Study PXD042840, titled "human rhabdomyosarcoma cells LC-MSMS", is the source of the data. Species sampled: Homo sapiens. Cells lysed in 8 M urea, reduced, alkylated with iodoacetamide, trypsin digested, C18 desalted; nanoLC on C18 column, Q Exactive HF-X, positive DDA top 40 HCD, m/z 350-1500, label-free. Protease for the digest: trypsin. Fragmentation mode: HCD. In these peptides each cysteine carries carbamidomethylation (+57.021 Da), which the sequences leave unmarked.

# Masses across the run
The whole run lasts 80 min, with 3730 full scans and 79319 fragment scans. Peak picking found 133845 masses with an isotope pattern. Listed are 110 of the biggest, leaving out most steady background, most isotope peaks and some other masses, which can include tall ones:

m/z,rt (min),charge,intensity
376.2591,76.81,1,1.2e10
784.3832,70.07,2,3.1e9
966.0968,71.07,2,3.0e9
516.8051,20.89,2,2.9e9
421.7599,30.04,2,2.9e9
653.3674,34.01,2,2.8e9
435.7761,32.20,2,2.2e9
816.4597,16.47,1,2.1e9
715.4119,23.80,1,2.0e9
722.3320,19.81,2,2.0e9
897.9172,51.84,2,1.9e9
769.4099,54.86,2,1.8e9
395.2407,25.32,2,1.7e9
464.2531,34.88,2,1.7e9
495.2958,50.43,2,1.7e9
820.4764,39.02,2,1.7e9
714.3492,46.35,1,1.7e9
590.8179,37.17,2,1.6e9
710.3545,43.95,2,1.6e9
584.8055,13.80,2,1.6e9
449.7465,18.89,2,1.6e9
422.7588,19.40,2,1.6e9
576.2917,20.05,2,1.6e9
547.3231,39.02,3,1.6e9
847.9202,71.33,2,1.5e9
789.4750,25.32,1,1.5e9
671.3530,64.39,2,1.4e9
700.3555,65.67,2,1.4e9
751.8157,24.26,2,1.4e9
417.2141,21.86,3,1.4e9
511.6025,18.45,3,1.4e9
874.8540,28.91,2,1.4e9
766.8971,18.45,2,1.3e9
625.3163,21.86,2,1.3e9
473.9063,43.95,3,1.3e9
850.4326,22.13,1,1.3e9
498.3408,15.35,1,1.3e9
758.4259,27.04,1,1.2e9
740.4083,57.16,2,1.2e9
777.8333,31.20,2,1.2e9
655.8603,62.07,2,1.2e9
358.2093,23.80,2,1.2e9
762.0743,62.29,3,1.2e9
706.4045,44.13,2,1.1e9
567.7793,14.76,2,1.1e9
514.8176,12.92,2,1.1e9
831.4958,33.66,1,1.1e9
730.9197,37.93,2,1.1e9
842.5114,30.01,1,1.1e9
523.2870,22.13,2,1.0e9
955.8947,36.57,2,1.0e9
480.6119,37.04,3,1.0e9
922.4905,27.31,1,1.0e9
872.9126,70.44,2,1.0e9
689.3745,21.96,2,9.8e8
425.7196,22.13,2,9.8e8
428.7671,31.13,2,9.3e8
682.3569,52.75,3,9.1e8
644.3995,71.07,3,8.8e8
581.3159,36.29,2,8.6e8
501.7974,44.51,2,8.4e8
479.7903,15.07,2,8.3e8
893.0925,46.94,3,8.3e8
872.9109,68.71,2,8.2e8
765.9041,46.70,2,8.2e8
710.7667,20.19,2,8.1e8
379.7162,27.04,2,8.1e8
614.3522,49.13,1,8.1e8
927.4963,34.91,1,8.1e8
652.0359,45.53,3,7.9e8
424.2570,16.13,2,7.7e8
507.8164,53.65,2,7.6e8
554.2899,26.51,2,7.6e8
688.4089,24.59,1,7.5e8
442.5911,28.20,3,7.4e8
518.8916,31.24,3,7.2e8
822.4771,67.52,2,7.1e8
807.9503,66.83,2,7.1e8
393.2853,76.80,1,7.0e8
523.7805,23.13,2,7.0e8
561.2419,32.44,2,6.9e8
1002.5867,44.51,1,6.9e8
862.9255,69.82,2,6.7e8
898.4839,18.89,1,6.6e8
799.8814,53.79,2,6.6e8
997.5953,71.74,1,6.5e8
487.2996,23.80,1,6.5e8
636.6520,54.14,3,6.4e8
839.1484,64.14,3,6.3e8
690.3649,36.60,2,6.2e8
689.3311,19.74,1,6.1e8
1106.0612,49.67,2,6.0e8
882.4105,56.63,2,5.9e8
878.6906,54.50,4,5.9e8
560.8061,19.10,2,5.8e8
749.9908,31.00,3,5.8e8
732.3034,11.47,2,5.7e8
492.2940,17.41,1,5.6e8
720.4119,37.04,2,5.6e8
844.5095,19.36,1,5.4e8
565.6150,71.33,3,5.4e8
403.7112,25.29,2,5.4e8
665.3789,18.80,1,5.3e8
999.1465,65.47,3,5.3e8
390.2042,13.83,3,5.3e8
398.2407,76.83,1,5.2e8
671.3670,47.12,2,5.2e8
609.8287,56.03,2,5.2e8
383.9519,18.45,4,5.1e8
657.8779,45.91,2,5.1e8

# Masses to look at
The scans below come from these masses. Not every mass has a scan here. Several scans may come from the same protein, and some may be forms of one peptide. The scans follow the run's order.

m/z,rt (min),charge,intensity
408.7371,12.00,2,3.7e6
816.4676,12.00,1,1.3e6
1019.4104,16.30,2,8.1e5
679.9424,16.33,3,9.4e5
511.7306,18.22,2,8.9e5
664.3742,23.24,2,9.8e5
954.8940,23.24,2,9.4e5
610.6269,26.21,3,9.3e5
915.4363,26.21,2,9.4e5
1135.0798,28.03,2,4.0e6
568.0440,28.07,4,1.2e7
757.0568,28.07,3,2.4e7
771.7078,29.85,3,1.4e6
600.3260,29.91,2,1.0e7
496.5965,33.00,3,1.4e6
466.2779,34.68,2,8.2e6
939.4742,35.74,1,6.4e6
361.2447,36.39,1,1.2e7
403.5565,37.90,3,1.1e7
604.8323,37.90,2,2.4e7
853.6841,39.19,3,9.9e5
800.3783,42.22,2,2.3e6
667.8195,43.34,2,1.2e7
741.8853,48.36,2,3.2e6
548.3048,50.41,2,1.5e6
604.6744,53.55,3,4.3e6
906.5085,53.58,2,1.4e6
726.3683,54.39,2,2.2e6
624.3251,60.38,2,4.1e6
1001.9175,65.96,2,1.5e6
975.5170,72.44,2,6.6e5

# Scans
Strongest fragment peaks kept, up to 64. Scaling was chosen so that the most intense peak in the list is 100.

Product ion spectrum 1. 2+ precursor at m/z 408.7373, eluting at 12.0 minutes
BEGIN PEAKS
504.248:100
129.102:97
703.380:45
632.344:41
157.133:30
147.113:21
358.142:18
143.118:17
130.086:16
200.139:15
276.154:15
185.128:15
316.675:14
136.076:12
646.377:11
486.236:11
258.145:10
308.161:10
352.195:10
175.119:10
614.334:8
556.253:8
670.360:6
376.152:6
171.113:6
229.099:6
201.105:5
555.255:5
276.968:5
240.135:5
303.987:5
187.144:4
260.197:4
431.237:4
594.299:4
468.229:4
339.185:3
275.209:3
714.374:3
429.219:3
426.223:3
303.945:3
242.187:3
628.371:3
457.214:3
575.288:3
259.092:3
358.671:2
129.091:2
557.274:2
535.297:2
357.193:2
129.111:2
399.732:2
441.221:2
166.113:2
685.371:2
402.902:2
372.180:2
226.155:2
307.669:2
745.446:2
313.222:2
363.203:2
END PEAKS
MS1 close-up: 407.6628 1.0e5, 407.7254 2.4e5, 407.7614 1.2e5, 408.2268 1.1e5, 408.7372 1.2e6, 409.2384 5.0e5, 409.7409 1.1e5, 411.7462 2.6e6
Putative IDs:
1) LAKPMEK, probability 98%
Source protein: DBIRD complex subunit ZNF326 (ZNF326, Q5BKZ1)
Marked peaks: 129.102 -> y1-H2O+ | 130.086 -> y1-NH3+ | 147.113 -> y1+ | 157.133 -> a2+ | 185.128 -> b2+ | 200.139 -> internal AK | 201.105 -> internal PM-CO | 226.155 -> internal KP | 229.099 -> internal PM | 258.145 -> y2-H2O+ | 276.154 -> y2+ | 307.669 -> y5-H2O++ | 308.161 -> y5-NH3++ | 313.222 -> b3+ | 316.675 -> y5++ | 352.195 -> y6++ | 357.193 -> internal KPM | 358.142 -> internal PME | 399.732 -> precursor-H2O++ | 486.236 -> y4-H2O+ | 504.248 -> y4+ | 614.334 -> y5-H2O+ | 632.344 -> y5+ | 670.360 -> b6+ | 685.371 -> y6-H2O+ | 703.380 -> y6+

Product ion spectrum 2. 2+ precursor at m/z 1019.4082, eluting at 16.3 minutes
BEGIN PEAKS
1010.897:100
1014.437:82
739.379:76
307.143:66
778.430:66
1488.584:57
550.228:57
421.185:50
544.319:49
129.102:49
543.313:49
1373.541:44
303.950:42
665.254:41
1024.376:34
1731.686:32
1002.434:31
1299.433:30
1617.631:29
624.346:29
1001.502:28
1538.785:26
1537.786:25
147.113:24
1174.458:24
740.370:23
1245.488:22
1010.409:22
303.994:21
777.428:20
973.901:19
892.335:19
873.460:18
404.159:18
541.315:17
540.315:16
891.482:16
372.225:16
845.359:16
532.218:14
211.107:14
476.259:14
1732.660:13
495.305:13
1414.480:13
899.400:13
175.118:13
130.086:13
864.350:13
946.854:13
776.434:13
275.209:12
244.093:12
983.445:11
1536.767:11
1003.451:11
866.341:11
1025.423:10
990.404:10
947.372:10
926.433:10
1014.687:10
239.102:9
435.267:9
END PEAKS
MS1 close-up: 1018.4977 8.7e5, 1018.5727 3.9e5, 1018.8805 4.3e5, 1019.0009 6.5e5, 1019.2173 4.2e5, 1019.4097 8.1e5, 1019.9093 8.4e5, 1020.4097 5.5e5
Putative IDs:
1) RGPALEDCDCAQDENCK, probability 99%
Source protein: Growth arrest-specific protein 1 (GAS1, P54826)
Marked peaks: 129.102 -> y1-H2O+ | 130.086 -> y1-NH3+ | 147.113 -> y1+ | 244.093 -> internal QD | 307.143 -> y2+ | 404.159 -> y3-NH3+ | 421.185 -> y3+ | 495.305 -> b5+ | 532.218 -> y4-H2O+ | 550.228 -> y4+ | 624.346 -> b6+ | 665.254 -> y5+ | 739.379 -> b7+ | 864.350 -> y7+ | 866.341 -> b15++ | 899.400 -> b8+ | 1010.409 -> precursor-H2O++ | 1010.897 -> precursor-NH3++ | 1014.437 -> b9+ | 1024.376 -> y8+ | 1174.458 -> b10+ | 1245.488 -> b11+ | 1299.433 -> y10+ | 1373.541 -> b12+ | 1414.480 -> y11+ | 1488.584 -> b13+ | 1617.631 -> b14+ | 1731.686 -> b15+

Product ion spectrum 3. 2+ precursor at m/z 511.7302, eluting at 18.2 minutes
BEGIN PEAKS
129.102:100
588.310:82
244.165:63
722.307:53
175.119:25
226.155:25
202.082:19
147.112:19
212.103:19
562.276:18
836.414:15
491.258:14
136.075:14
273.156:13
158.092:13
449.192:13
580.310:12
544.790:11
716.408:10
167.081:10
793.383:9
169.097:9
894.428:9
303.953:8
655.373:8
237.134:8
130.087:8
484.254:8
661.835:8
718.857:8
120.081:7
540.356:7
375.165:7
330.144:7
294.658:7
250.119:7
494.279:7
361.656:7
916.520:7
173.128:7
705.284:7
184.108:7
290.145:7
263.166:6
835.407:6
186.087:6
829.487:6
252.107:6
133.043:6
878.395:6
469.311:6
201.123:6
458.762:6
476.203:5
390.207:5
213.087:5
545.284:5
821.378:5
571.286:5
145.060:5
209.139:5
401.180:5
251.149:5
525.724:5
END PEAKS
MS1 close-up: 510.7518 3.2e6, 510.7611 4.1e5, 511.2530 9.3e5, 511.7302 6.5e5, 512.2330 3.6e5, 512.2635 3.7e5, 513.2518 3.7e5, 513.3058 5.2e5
Putative IDs:
1) SGGVCLNCR, probability 99%
Source protein: Netrin-1 (NTN1, O95631) (or a close relative)
Marked peaks: 133.043 -> immonium C(cam) | 145.060 -> b2+ | 158.092 -> y1-NH3+ | 175.119 -> y1+ | 202.082 -> b3+ | 361.656 -> y5++ | 449.192 -> y3+ | 562.276 -> y4+ | 705.284 -> y5-NH3+ | 722.307 -> y5+ | 821.378 -> y6+ | 878.395 -> y7+

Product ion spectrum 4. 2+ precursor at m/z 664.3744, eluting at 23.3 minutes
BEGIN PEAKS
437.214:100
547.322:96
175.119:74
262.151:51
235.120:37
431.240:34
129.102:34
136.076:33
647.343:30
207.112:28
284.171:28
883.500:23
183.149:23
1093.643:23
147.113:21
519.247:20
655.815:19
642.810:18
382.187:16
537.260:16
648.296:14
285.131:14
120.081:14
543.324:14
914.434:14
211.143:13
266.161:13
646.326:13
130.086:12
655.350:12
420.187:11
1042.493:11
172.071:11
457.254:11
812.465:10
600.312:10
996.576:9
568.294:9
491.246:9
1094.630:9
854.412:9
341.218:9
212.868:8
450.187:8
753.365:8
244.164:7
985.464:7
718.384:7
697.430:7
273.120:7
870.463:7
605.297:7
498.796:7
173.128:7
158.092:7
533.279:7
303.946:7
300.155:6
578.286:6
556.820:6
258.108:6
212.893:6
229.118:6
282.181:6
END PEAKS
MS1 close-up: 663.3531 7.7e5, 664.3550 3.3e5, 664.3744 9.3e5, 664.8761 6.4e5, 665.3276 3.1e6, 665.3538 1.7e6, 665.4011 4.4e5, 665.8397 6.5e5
Putative IDs:
1) AYPLADAHLTKK, probability 99%
Source protein: NHP2-like protein 1 (SNU13, P55769)
Marked peaks: 129.102 -> y1-H2O+ | 130.086 -> y1-NH3+ | 136.076 -> immonium Y | 147.113 -> y1+ | 207.112 -> a2+ | 258.108 -> internal ADA | 282.181 -> internal PLA | 300.155 -> internal LAD | 437.214 -> internal DAHL | 498.796 -> y9++ | 547.322 -> y10++ | 697.430 -> y6+ | 812.465 -> y7+ | 883.500 -> y8+ | 996.576 -> y9+ | 1093.643 -> y10+

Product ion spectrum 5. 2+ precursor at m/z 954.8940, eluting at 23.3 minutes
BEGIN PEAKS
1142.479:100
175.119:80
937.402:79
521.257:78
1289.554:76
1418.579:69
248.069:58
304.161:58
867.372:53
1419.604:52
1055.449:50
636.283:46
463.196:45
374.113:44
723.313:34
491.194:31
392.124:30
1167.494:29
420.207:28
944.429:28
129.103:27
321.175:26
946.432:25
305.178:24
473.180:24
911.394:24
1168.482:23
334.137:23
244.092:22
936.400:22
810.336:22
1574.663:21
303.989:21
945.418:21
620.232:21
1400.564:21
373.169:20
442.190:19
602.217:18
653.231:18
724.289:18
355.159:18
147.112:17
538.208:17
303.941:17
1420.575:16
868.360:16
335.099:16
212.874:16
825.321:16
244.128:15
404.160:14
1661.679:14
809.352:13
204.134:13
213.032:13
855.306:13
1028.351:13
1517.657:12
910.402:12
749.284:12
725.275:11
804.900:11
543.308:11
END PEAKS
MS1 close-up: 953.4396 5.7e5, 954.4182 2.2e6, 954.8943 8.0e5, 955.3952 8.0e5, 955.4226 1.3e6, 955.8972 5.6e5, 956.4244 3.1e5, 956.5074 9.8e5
Putative IDs:
1) SCSGVEFSTSGSSN(+0.98)TDTGK, probability 99%
Source protein: Non-selective voltage-gated ion channel VDAC2 (VDAC2, P45880)
Marked peaks: 129.103 -> y1-H2O+ | 147.112 -> y1+ | 204.134 -> y2+ | 244.128 -> internal SGV | 248.069 -> b2+ | 305.178 -> y3+ | 335.099 -> b3+ | 373.169 -> internal SGVE | 374.113 -> b4-H2O+ | 392.124 -> b4+ | 404.160 -> internal CSGV | 420.207 -> y4+ | 463.196 -> a5+ | 473.180 -> b5-H2O+ | 491.194 -> b5+ | 521.257 -> y5+ | 602.217 -> b6-H2O+ | 620.232 -> b6+ | 636.283 -> y6+ | 723.313 -> y7+ | 749.284 -> b7-H2O+ | 810.336 -> y8+ | 867.372 -> y9+ | 936.400 -> y10-H2O+ | 1055.449 -> y11+ | 1142.479 -> y12+ | 1289.554 -> y13+ | 1400.564 -> y14-H2O+ | 1418.579 -> y14+ | 1517.657 -> y15+ | 1574.663 -> y16+

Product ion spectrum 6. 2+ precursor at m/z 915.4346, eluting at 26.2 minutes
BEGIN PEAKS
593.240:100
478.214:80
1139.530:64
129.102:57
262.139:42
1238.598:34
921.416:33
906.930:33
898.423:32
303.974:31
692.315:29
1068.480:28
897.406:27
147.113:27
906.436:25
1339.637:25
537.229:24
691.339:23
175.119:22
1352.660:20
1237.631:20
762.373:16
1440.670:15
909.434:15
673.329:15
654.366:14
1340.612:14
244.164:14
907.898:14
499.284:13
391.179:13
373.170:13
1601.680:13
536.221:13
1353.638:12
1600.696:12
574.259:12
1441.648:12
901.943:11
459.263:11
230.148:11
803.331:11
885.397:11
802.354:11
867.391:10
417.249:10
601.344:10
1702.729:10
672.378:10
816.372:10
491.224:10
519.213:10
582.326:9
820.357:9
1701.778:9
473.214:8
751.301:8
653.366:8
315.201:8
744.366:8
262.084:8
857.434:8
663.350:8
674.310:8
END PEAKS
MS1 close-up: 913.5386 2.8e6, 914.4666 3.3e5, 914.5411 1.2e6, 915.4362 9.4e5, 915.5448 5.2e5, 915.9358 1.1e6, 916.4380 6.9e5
Putative IDs:
1) KTCTTVAFTQVN(+0.98)SEDK, probability 99%
Source protein: Large ribosomal subunit protein eL8 (RPL7A, P62424)
Marked peaks: 129.102 -> y1-H2O+ | 147.113 -> y1+ | 230.148 -> b2+ | 262.084 -> internal TC | 262.139 -> y2+ | 373.170 -> y3-H2O+ | 391.179 -> y3+ | 473.214 -> b4-H2O+ | 478.214 -> y4+ | 491.224 -> b4+ | 574.259 -> b5-H2O+ | 593.240 -> y5+ | 663.350 -> a6+ | 673.329 -> b6-H2O+ | 674.310 -> b6-NH3+ | 691.339 -> b6+ | 692.315 -> y6+ | 744.366 -> b7-H2O+ | 762.373 -> b7+ | 802.354 -> y7-H2O+ | 803.331 -> y7-NH3+ | 820.357 -> y7+ | 906.436 -> precursor-H2O++ | 906.930 -> precursor-NH3++ | 909.434 -> b8+ | 921.416 -> y8+ | 1068.480 -> y9+ | 1139.530 -> y10+ | 1237.631 -> b11+ | 1238.598 -> y11+ | 1339.637 -> y12+ | 1352.660 -> b12+ | 1440.670 -> y13+ | 1600.696 -> y14+ | 1701.778 -> y15+

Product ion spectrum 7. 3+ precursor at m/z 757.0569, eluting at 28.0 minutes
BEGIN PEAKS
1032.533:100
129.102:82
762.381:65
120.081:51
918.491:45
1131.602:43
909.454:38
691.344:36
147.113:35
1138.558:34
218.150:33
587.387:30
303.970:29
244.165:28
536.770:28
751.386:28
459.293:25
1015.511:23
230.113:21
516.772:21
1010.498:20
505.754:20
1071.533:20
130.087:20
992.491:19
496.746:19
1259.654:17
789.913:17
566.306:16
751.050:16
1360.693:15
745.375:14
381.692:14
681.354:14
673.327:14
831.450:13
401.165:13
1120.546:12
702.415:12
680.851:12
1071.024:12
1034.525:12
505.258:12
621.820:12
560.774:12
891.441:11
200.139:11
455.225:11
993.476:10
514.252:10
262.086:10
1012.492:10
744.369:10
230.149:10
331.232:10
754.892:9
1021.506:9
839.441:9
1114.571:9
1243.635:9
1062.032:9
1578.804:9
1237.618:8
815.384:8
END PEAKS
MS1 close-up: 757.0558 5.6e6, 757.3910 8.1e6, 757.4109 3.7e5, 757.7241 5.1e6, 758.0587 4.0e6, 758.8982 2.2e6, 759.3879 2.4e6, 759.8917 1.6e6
Compared with scan 6, this peptide measures about 439.29 Da heavier. Recurring here: scan 6's b2+, b6+, b7+, b8+, b11+ and y1+. Shifted by that mass: scan 6's y5+ to 1032.533 (y10+ here), y6+ to 1131.602 (y11+ here), y7+ to 1259.654 (y12+ here), y8+ to 1360.693 (y13+ here), y10+ to 1578.804 (y15+ here).
Putative IDs:
1) KTCTTVAFTQVNSEDKGALAK, probability 99%
Source protein: Large ribosomal subunit protein eL8 (RPL7A, P62424)
Marked peaks: 120.081 -> immonium F | 129.102 -> y1-H2O+ | 130.087 -> y1-NH3+ | 147.113 -> y1+ | 200.139 -> y2-H2O+ | 218.150 -> y2+ | 230.113 -> internal TQ | 230.149 -> b2+ | 262.086 -> internal TC | 331.232 -> y3+ | 381.692 -> b7++ | 455.225 -> b8++ | 459.293 -> y5+ | 496.746 -> b9-H2O++ | 505.754 -> b9++ | 516.772 -> y10++ | 560.774 -> b10-H2O++ | 566.306 -> y11++ | 587.387 -> y6+ | 621.820 -> y12-NH3++ | 673.327 -> b6-H2O+ | 680.851 -> y13++ | 681.354 -> y13++ M+1 | 691.344 -> b6+ | 702.415 -> y7+ | 744.369 -> b7-H2O+ | 745.375 -> y14-H2O++ | 751.050 -> precursor-H2O+++ | 751.386 -> precursor-NH3+++ | 762.381 -> b7+ | 789.913 -> y15++ | 831.450 -> y8+ | 839.441 -> y16++ | 891.441 -> b8-H2O+ | 909.454 -> b8+ | 918.491 -> y9+ | 992.491 -> b9-H2O+ | 993.476 -> b9-NH3+ | 1010.498 -> b9+ | 1015.511 -> y10-NH3+ | 1032.533 -> y10+ | 1062.032 -> b20++ | 1071.024 -> y20++ | 1071.533 -> y20++ M+1 | 1114.571 -> y11-NH3+ | 1120.546 -> b10-H2O+ | 1131.602 -> y11+ | 1138.558 -> b10+ | 1237.618 -> b11+ | 1259.654 -> y12+ | 1360.693 -> y13+ | 1578.804 -> y15+

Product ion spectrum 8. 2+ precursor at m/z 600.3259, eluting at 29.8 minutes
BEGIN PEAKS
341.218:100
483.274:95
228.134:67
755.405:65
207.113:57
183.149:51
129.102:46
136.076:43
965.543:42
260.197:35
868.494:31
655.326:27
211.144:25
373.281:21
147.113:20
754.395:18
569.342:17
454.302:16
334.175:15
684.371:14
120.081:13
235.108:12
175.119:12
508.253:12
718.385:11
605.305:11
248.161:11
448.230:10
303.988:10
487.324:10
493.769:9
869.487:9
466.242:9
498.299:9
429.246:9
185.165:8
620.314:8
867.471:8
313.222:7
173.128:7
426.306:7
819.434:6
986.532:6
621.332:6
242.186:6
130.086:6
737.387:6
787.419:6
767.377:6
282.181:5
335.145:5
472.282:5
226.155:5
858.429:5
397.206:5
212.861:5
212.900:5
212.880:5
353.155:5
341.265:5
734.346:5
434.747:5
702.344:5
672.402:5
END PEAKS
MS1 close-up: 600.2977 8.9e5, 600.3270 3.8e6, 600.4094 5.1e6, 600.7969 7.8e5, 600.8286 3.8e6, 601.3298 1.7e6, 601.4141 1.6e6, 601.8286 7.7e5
Against scan 4, the neutral mass is about 128.10 Da lighter. The peaks in common include scan 4's y1+. Moved by the same mass, divided by the ion's charge: scan 4's y6+ to 569.342 (y5+ here), y7+ to 684.371 (y6+ here), y8+ to 755.405 (y7+ here), y9+ to 868.494 (y8+ here), y9++ to 434.747 (y8++ here).
Putative IDs:
1) AYPLADAHLTK, probability 99%
Source protein: NHP2-like protein 1 (SNU13, P55769)
Marked peaks: 129.102 -> y1-H2O+ | 130.086 -> y1-NH3+ | 136.076 -> immonium Y | 147.113 -> y1+ | 207.113 -> a2+ | 235.108 -> b2+ | 248.161 -> y2+ | 282.181 -> internal PLA | 334.175 -> y6-NH3++ | 397.206 -> internal PLAD | 434.747 -> y8++ | 483.274 -> y9++ | 498.299 -> y4+ | 569.342 -> y5+ | 605.305 -> internal PLADAH | 684.371 -> y6+ | 702.344 -> b7+ | 737.387 -> y7-H2O+ | 755.405 -> y7+ | 868.494 -> y8+ | 965.543 -> y9+

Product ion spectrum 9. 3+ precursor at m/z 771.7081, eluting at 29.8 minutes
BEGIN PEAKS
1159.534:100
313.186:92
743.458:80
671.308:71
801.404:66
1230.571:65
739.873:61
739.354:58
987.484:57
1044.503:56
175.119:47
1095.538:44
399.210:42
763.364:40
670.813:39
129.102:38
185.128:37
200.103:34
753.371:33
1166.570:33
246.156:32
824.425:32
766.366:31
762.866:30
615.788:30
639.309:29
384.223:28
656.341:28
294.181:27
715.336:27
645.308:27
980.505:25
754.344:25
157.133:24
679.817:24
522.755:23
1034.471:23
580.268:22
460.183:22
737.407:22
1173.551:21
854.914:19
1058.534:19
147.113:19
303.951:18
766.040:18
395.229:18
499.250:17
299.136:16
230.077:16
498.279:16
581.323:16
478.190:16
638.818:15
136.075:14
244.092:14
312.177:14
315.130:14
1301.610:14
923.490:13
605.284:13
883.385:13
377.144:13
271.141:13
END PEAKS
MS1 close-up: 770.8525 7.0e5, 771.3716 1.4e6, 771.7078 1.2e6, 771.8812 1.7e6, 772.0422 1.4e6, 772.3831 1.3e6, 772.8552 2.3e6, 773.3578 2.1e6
Putative IDs:
1) GRRPEHGGPPELFYDETEAR, probability 60%
Source protein: 18S rRNA (guanine-N(7))-methyltransferase (BUD23, O43709), if the peptide is right
Marked peaks: 136.075 -> immonium Y | 175.119 -> y1+ | 246.156 -> y2+ | 605.284 -> y5+ | 766.040 -> precursor-NH3+++ | 854.914 -> b15++ | 883.385 -> y7+ | 1034.471 -> b18++

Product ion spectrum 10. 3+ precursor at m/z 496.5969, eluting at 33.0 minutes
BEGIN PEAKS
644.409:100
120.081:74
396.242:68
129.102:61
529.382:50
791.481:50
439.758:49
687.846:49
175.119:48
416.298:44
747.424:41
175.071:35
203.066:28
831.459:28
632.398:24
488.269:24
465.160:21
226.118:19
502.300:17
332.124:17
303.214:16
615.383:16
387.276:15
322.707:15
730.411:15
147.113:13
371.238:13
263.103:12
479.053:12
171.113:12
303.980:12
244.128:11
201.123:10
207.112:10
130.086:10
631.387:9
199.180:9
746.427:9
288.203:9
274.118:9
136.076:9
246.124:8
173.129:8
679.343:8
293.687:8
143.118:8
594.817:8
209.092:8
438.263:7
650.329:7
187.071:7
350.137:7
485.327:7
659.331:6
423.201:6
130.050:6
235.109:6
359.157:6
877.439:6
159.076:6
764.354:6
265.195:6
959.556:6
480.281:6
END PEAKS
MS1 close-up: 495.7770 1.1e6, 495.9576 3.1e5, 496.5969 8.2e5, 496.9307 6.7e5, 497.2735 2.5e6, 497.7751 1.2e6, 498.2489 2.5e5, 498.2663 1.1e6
Putative IDs:
1) LGENDKTDLDVIR, probability 99%
Source protein: Protein FRA10AC1 (FRA10AC1, Q70Z53)
Marked peaks: 143.118 -> a2+ | 171.113 -> b2+ | 175.119 -> y1+ | 288.203 -> y2+ | 387.276 -> y3+ | 480.281 -> y8++ | 502.300 -> y4+ | 594.817 -> y10++ | 615.383 -> y5+ | 650.329 -> y11-H2O++ | 659.331 -> y11++ | 679.343 -> y12-NH3++ | 687.846 -> y12++ | 730.411 -> y6+ | 831.459 -> y7+ | 959.556 -> y8+
Likely also present: DSFDIIKR, charge 2, m/z 497.27; its peaks: 203.066 -> b2+ | 303.214 -> y2+ | 350.137 -> b3+ | 416.298 -> y3+ | 465.160 -> b4+ | 529.382 -> y4+ | 644.409 -> y5+ | 791.481 -> y6+

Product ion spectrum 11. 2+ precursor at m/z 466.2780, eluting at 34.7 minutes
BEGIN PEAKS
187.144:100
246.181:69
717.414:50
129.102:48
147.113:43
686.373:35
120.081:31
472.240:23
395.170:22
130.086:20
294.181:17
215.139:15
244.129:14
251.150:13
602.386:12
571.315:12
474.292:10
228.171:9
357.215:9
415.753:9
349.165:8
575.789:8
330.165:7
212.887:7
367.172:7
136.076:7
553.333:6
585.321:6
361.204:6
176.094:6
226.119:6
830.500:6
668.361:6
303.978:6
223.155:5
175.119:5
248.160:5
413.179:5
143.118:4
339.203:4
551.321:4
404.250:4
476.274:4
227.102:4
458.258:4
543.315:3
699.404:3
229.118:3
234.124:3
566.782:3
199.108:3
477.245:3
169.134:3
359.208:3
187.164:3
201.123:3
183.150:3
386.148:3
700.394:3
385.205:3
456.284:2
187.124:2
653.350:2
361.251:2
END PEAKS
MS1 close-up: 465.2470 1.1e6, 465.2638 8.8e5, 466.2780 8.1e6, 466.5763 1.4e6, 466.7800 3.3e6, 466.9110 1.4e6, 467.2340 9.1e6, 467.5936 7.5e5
Putative IDs:
1) KVLDDLTK, probability 80%
Source protein: E3 ubiquitin-protein ligase listerin (LTN1, O94822), if the peptide is right
Marked peaks: 129.102 -> y1-H2O+ | 130.086 -> y1-NH3+ | 147.113 -> y1+ | 228.171 -> b2+ | 248.160 -> y2+ | 361.251 -> y3+ | 456.284 -> b4+ | 458.258 -> y4-H2O+ | 476.274 -> y4+ | 543.315 -> a5+ | 571.315 -> b5+ | 686.373 -> y6-H2O+

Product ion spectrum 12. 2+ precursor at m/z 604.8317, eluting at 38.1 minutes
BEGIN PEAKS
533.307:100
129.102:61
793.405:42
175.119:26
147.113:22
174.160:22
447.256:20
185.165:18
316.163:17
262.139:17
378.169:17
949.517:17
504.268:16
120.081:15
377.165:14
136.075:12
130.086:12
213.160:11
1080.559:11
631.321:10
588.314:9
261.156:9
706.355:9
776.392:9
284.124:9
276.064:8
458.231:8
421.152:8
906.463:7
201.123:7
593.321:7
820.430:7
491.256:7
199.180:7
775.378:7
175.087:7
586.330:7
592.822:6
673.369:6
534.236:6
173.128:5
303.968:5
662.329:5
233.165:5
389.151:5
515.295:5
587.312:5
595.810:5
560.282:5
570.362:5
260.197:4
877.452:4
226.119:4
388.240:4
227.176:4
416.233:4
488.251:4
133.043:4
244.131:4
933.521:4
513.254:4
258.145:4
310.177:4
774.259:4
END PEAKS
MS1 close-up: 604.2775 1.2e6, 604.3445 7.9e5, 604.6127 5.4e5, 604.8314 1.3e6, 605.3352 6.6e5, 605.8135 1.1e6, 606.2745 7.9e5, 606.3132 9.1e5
Putative IDs:
1) KMGVPYCIIK, probability 99%
Source protein: Large ribosomal subunit protein eL8 (RPL7A, P62424)
Marked peaks: 129.102 -> y1-H2O+ | 130.086 -> y1-NH3+ | 133.043 -> immonium C(cam) | 136.075 -> immonium Y | 147.113 -> y1+ | 260.197 -> y2+ | 388.240 -> a4+ | 416.233 -> b4+ | 421.152 -> internal PYC | 533.307 -> y4+ | 534.236 -> internal PYCI | 949.517 -> y8+ | 1080.559 -> y9+

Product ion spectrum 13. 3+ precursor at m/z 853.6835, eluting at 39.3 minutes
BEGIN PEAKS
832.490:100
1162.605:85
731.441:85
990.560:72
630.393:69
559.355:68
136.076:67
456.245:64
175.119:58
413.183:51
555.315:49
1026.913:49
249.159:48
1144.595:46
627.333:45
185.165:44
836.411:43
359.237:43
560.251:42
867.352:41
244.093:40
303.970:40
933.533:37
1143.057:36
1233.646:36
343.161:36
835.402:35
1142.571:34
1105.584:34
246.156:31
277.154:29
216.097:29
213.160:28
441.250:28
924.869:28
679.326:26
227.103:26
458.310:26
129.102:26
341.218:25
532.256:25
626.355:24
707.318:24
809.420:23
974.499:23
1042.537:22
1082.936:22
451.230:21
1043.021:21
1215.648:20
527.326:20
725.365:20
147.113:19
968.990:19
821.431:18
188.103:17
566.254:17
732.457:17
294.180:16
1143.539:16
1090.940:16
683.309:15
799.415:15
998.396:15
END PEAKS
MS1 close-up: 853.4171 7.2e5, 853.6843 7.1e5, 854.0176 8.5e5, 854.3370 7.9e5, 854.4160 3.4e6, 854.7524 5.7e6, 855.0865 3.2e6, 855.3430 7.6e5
Putative IDs:
1) NTYQGFN(+0.98)GMDRDYGPGSYGGMDR, probability 90%
Source protein: DBIRD complex subunit ZNF326 (ZNF326, Q5BKZ1)
Marked peaks: 136.076 -> immonium Y | 175.119 -> y1+ | 188.103 -> a2+ | 216.097 -> b2+ | 867.352 -> y16++ | 924.869 -> y17++ | 998.396 -> y18++ | 1026.913 -> y19++ | 1090.940 -> y20++

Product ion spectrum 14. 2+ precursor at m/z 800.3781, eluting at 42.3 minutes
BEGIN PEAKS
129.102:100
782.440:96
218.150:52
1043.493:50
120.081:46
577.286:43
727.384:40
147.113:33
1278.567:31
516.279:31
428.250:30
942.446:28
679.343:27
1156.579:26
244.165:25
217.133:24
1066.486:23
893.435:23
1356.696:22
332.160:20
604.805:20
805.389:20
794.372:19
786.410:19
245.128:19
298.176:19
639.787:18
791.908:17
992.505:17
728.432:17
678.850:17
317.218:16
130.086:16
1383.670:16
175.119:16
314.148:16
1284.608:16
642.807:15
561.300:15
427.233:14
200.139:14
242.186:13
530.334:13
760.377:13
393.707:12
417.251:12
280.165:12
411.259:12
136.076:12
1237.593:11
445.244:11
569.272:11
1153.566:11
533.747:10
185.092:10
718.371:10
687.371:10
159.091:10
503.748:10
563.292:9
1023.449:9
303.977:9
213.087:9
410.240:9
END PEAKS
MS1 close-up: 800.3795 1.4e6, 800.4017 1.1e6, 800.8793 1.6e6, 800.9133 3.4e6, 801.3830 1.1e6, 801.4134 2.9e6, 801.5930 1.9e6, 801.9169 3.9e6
Putative IDs:
1) AGFSGGMVVDYPNSAK, probability 99%
Source protein: 18S rRNA (guanine-N(7))-methyltransferase (BUD23, O43709)
Marked peaks: 120.081 -> immonium F | 129.102 -> y1-H2O+ | 130.086 -> y1-NH3+ | 136.076 -> immonium Y | 147.113 -> y1+ | 200.139 -> y2-H2O+ | 218.150 -> y2+ | 516.279 -> y5+ | 679.343 -> y6+ | 794.372 -> y7+ | 893.435 -> y8+ | 992.505 -> y9+ | 1237.593 -> y12+
Likely also present: FPSLLTHNENMVAK, charge 2, m/z 800.91; its peaks: 245.128 -> b2+ | 317.218 -> y3+ | 332.160 -> b3+ | 445.244 -> b4+ | 805.389 -> y7+ | 942.446 -> y8+ | 1043.493 -> y9+ | 1153.566 -> b10+ | 1156.579 -> y10+ | 1284.608 -> b11+ | 1356.696 -> y12+ | 1383.670 -> b12+

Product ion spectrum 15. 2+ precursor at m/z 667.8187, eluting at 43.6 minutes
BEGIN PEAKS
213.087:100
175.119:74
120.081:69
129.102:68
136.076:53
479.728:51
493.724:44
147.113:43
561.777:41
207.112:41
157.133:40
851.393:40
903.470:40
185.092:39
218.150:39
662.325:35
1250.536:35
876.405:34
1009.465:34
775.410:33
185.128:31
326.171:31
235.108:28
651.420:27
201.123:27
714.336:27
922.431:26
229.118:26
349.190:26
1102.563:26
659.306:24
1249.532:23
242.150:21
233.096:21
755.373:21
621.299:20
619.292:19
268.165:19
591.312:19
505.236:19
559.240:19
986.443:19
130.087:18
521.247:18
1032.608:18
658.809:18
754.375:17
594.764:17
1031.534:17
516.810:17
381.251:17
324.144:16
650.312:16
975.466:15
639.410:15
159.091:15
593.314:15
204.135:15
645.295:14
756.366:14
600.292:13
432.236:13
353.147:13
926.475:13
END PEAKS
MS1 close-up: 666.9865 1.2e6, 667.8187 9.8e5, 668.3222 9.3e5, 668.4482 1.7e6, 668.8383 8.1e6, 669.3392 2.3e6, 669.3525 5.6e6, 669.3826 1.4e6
Putative IDs:
1) PDLSAHNNHMAK, probability 99%
Source protein: Creatine kinase B-type (CKB, P12277)
Marked peaks: 129.102 -> y1-H2O+ | 130.087 -> y1-NH3+ | 147.113 -> y1+ | 185.092 -> a2+ | 201.123 -> y2-NH3+ | 213.087 -> b2+ | 218.150 -> y2+ | 326.171 -> b3+ | 349.190 -> y3+ | 493.724 -> b9++ | 505.236 -> y9++ | 559.240 -> b10++ | 561.777 -> y10++ | 594.764 -> b11++ | 600.292 -> y5+ | 619.292 -> y11++ | 621.299 -> b6+ | 658.809 -> precursor-H2O++ | 659.306 -> precursor-NH3++ | 714.336 -> y6+ | 851.393 -> y7+ | 922.431 -> y8+ | 986.443 -> b9+ | 1009.465 -> y9+

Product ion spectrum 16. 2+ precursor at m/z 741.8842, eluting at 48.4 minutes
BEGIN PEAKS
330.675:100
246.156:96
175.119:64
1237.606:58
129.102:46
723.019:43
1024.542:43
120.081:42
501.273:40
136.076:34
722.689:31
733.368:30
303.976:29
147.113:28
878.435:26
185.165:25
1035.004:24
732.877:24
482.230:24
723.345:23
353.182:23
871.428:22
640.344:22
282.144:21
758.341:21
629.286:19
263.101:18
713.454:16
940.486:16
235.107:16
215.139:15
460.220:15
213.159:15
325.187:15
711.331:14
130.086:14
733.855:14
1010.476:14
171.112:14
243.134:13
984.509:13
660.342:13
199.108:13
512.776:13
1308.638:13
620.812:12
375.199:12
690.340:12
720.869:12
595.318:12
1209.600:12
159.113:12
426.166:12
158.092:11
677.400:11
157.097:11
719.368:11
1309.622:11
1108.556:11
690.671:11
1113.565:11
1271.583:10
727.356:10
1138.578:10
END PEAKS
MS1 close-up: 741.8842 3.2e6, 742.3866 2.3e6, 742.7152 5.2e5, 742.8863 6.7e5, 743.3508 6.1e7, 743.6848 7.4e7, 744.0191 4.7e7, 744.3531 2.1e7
Putative IDs:
1) (-17.03)-QVAAELLDREEAR, probability 99%
Source protein: Protein FRA10AC1 (FRA10AC1, Q70Z53)
Marked peaks: 158.092 -> y1-NH3+ | 175.119 -> y1+ | 246.156 -> y2+ | 282.144 -> b3+ | 325.187 -> a4+ | 353.182 -> b4+ | 375.199 -> y3+ | 482.230 -> b5+ | 501.273 -> y8++ | 660.342 -> y5+ | 732.877 -> precursor-H2O++ | 733.368 -> precursor-NH3++ | 758.341 -> y6-NH3+ | 871.428 -> y7-NH3+ | 984.509 -> y8-NH3+ | 1108.556 -> b10+ | 1113.565 -> y9-NH3+ | 1237.606 -> b11+ | 1308.638 -> b12+

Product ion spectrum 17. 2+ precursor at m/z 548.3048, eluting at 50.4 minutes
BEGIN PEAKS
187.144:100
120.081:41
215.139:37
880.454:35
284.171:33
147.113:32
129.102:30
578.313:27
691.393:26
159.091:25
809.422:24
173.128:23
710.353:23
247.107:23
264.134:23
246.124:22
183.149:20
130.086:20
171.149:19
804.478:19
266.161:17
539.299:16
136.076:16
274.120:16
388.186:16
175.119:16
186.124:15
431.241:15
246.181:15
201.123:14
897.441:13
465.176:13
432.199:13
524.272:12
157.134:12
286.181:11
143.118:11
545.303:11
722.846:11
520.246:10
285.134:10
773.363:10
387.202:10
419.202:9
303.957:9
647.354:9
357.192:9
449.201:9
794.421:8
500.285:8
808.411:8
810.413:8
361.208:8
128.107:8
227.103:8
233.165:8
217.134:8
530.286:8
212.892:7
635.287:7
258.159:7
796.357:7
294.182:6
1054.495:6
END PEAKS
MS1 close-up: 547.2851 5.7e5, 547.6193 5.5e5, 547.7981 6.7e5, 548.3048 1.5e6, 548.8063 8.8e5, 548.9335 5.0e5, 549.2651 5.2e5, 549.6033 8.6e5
Putative IDs:
1) QYLLFFHK, probability 99%
Source protein: Calcium uniporter protein, mitochondrial (MCU, Q8NE86)
Marked peaks: 120.081 -> immonium F | 129.102 -> y1-H2O+ | 130.086 -> y1-NH3+ | 136.076 -> immonium Y | 147.113 -> y1+ | 264.134 -> a2+ | 266.161 -> y2-H2O+ | 274.120 -> b2-H2O+ | 284.171 -> y2+ | 387.202 -> b3-H2O+ | 388.186 -> b3-NH3+ | 431.241 -> y3+ | 500.285 -> b4-H2O+ | 539.299 -> precursor-H2O++ | 578.313 -> y4+ | 647.354 -> b5-H2O+ | 691.393 -> y5+ | 794.421 -> b6-H2O+ | 804.478 -> y6+

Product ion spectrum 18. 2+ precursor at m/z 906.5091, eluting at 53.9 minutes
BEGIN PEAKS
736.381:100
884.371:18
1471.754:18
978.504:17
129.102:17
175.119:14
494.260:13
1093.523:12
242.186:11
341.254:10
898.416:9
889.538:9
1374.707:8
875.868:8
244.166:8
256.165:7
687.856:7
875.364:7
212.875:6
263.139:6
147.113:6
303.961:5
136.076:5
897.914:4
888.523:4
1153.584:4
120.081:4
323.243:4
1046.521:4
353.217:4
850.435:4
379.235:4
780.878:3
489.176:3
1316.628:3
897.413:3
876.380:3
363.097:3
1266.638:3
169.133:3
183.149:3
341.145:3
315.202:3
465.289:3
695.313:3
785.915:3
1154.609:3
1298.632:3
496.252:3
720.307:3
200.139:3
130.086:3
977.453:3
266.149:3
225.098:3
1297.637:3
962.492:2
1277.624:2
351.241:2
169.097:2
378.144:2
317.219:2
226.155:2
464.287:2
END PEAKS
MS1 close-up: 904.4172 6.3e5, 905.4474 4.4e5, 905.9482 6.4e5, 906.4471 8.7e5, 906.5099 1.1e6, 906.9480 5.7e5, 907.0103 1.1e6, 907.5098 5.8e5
Putative IDs:
1) LKVPPAIN(+0.98)QFTQALDR, probability 98%
Source protein: Large ribosomal subunit protein eL8 (RPL7A, P62424)
Marked peaks: 120.081 -> immonium F | 169.097 -> internal PA | 175.119 -> y1+ | 242.186 -> b2+ | 266.149 -> internal PPA | 323.243 -> b3-H2O+ | 341.254 -> b3+ | 379.235 -> internal PPAI | 494.260 -> internal PPAIN(+0.98) | 687.856 -> y12++ | 736.381 -> y13++ | 785.915 -> y14++ | 850.435 -> y7+ | 978.504 -> y8+ | 1093.523 -> y9+ | 1374.707 -> y12+ | 1471.754 -> y13+

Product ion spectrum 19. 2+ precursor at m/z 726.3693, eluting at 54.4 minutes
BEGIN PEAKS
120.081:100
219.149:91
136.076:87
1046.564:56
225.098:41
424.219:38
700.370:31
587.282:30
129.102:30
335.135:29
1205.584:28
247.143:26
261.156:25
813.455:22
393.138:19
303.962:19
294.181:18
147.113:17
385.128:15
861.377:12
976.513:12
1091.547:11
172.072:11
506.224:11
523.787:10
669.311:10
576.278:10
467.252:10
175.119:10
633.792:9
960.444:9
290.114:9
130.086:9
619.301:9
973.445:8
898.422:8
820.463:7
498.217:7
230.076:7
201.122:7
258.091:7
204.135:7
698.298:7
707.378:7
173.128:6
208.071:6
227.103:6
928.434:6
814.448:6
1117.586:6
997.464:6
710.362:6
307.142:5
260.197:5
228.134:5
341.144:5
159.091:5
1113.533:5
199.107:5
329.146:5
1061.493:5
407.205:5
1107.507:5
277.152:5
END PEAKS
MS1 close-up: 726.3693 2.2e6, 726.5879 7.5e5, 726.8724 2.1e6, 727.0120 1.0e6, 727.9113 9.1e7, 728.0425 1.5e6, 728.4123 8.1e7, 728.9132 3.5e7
Putative IDs:
1) FVNDYILYYGGK, probability 99%
Source protein: Protein FRA10AC1 (FRA10AC1, Q70Z53)
Marked peaks: 120.081 -> immonium F | 129.102 -> y1-H2O+ | 130.086 -> y1-NH3+ | 136.076 -> immonium Y | 147.113 -> y1+ | 204.135 -> y2+ | 219.149 -> a2+ | 230.076 -> internal ND | 247.143 -> b2+ | 261.156 -> y3+ | 329.146 -> internal VND | 393.138 -> internal NDY | 424.219 -> y4+ | 506.224 -> internal NDYI | 587.282 -> y5+ | 700.370 -> y6+ | 813.455 -> y7+ | 976.513 -> y8+ | 1091.547 -> y9+ | 1205.584 -> y10+

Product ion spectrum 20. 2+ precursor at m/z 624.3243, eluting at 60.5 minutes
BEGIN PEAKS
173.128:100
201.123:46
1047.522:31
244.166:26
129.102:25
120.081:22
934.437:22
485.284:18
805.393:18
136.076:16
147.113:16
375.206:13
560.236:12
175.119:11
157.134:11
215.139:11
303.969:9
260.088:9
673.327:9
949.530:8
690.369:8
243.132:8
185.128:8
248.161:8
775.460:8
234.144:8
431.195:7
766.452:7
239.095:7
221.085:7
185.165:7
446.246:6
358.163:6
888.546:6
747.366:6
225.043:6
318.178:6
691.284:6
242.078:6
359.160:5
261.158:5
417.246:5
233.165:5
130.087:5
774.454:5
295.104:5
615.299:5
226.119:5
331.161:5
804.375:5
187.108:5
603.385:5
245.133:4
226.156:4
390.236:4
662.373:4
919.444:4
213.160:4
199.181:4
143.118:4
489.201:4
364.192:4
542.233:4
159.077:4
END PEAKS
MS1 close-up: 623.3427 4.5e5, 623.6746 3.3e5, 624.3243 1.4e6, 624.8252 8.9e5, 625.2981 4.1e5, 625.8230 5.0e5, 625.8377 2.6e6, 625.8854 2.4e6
Putative IDs:
1) TVIEDMLAMPK, probability 99%
Source protein: Growth arrest-specific protein 1 (GAS1, P54826)
Marked peaks: 129.102 -> y1-H2O+ | 130.087 -> y1-NH3+ | 147.113 -> y1+ | 157.134 -> internal LA-CO | 173.128 -> a2+ | 185.128 -> internal LA | 185.165 -> internal VI-CO | 201.123 -> b2+ | 213.160 -> internal VI | 215.139 -> internal IE-CO | 226.156 -> y2-H2O+ | 243.132 -> internal IE | 244.166 -> y2+ | 245.133 -> internal ML | 358.163 -> internal IED | 375.206 -> y3+ | 431.195 -> internal DMLA | 446.246 -> y4+ | 489.201 -> internal IEDM | 690.369 -> y6+ | 805.393 -> y7+ | 934.437 -> y8+ | 1047.522 -> y9+
Likely also present: GSDVIIMLVGNK, charge 2, m/z 623.35; its peaks: 260.088 -> b3+ | 261.158 -> y2+ | 318.178 -> y3+ | 417.246 -> y4+ | 774.454 -> y7+

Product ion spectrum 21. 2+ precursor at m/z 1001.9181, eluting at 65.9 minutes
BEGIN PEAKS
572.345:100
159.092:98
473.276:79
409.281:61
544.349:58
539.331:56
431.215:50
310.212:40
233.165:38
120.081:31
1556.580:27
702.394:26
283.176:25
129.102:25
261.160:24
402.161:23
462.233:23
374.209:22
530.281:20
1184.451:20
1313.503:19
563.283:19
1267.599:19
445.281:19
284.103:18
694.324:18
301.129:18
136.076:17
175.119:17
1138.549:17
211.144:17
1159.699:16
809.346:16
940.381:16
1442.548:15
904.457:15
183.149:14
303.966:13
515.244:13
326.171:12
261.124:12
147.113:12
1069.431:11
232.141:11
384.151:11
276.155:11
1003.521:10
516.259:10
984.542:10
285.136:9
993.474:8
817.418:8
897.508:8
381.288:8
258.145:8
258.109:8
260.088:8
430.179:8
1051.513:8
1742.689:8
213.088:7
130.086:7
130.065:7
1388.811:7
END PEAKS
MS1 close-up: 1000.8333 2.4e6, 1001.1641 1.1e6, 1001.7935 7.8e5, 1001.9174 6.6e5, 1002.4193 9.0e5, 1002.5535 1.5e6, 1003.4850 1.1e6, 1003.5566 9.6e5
Putative IDs:
1) FLWNEEDEMDMTWEK, probability 99%
Source protein: Protein FRA10AC1 (FRA10AC1, Q70Z53)
Marked peaks: 120.081 -> immonium F | 129.102 -> y1-H2O+ | 130.086 -> y1-NH3+ | 147.113 -> y1+ | 159.092 -> immonium W | 233.165 -> a2+ | 258.145 -> y2-H2O+ | 261.160 -> b2+ | 276.155 -> y2+ | 462.233 -> y3+ | 563.283 -> y4+ | 694.324 -> y5+ | 809.346 -> y6+ | 940.381 -> y7+ | 1069.431 -> y8+ | 1184.451 -> y9+ | 1313.503 -> y10+ | 1442.548 -> y11+ | 1556.580 -> y12+ | 1742.689 -> y13+

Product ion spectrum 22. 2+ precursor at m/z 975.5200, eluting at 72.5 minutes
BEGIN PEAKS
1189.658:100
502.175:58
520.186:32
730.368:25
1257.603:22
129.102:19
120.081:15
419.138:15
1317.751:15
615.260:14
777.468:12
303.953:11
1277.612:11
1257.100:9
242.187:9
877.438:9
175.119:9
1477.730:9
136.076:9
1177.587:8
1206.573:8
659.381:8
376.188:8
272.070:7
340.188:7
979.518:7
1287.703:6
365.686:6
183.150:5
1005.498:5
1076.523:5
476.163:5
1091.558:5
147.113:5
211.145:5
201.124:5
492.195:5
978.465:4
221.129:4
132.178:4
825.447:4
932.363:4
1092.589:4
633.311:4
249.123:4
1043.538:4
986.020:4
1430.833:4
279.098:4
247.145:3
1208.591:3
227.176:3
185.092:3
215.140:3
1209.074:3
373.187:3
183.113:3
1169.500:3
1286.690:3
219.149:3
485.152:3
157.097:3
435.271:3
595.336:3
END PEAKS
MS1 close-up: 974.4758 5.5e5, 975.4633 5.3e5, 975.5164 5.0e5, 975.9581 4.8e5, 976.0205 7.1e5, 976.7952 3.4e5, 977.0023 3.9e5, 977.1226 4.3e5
Putative IDs:
1) CQ(-17.03)FTLKPISDSVGVFLR, probability 75%
Source protein: Calcium uniporter protein, mitochondrial (MCU, Q8NE86), if the peptide is right
Marked peaks: 120.081 -> immonium F | 129.102 -> internal VG-CO | 157.097 -> internal VG | 175.119 -> y1+ | 183.113 -> internal IS-H2O | 183.150 -> internal PI-CO | 201.124 -> internal IS | 211.145 -> internal PI | 215.140 -> internal TL | 219.149 -> internal VF-CO | 221.129 -> internal FT-CO | 242.187 -> internal LK | 247.145 -> internal VF | 249.123 -> internal FT | 272.070 -> b2+ | 419.138 -> b3+ | 435.271 -> y3+ | 502.175 -> b4-H2O+ | 520.186 -> b4+ | 595.336 -> y11++ | 615.260 -> b5-H2O+ | 659.381 -> y12++ | 777.468 -> y7+ | 979.518 -> y9+ | 1189.658 -> y11+ | 1317.751 -> y12+ | 1430.833 -> y13+

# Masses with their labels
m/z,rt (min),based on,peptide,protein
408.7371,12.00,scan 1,LAKPMEK,ZNF326
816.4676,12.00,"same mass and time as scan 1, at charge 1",LAKPMEK,ZNF326
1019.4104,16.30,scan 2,RGPALEDCDCAQDENCK,GAS1
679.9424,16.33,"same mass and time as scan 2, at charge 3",RGPALEDCDCAQDENCK,GAS1
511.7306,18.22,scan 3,SGGVCLNCR,NTN1 (or a close relative)
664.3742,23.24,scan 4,AYPLADAHLTKK,SNU13
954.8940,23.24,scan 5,SCSGVEFSTSGSSN(+0.98)TDTGK,VDAC2
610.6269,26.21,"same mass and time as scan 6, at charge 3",KTCTTVAFTQVN(+0.98)SEDK,RPL7A
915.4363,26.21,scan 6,KTCTTVAFTQVN(+0.98)SEDK,RPL7A
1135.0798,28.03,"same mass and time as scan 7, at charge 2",KTCTTVAFTQVNSEDKGALAK,RPL7A
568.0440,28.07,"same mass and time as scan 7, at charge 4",KTCTTVAFTQVNSEDKGALAK,RPL7A
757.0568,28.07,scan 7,KTCTTVAFTQVNSEDKGALAK,RPL7A
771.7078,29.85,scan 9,GRRPEHGGPPELFYDETEAR (uncertain),"BUD23, if the peptide is right"
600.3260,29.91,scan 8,AYPLADAHLTK,SNU13
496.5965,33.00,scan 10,LGENDKTDLDVIR,FRA10AC1
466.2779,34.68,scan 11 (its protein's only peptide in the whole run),KVLDDLTK (uncertain),"LTN1, if the peptide is right (rests on one peptide)"
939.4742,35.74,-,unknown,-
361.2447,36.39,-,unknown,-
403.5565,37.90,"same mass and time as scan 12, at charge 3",KMGVPYCIIK,RPL7A
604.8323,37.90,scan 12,KMGVPYCIIK,RPL7A
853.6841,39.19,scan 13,NTYQGFN(+0.98)GMDRDYGPGSYGGMDR,ZNF326
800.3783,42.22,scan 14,AGFSGGMVVDYPNSAK,BUD23
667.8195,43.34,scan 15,PDLSAHNNHMAK,CKB
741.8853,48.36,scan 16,(-17.03)-QVAAELLDREEAR,FRA10AC1
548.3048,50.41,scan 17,QYLLFFHK,MCU
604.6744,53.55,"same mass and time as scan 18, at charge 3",LKVPPAIN(+0.98)QFTQALDR,RPL7A
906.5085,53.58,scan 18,LKVPPAIN(+0.98)QFTQALDR,RPL7A
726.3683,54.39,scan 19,FVNDYILYYGGK,FRA10AC1
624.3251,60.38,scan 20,TVIEDMLAMPK,GAS1
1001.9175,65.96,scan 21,FLWNEEDEMDMTWEK,FRA10AC1
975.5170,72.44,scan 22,CQ(-17.03)FTLKPISDSVGVFLR (uncertain),"MCU, if the peptide is right"

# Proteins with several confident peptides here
- Scans 1 and 13: 2 peptides of DBIRD complex subunit ZNF326 (ZNF326, Q5BKZ1). These scans cover residues 14-36 and 258-264 of its 582 residues.
- Scans 2 and 20: 2 peptides of Growth arrest-specific protein 1 (GAS1, P54826). These scans cover residues 121-137 and 205-215 of its 345 residues.
- Scans 4 and 8: 2 peptides of NHP2-like protein 1 (SNU13, P55769). These scans cover residues 10-21 of its 128 residues.
- Scans 6, 7, 12 and 18: 4 peptides of Large ribosomal subunit protein eL8 (RPL7A, P62424). These scans cover residues 74-89, 176-185 and 197-217 of its 266 residues.
- Scans 10, 16, 19 and 21: 4 peptides of Protein FRA10AC1 (FRA10AC1, Q70Z53). These scans cover residues 50-62, 80-91, 98-110 and 115-129 of its 315 residues.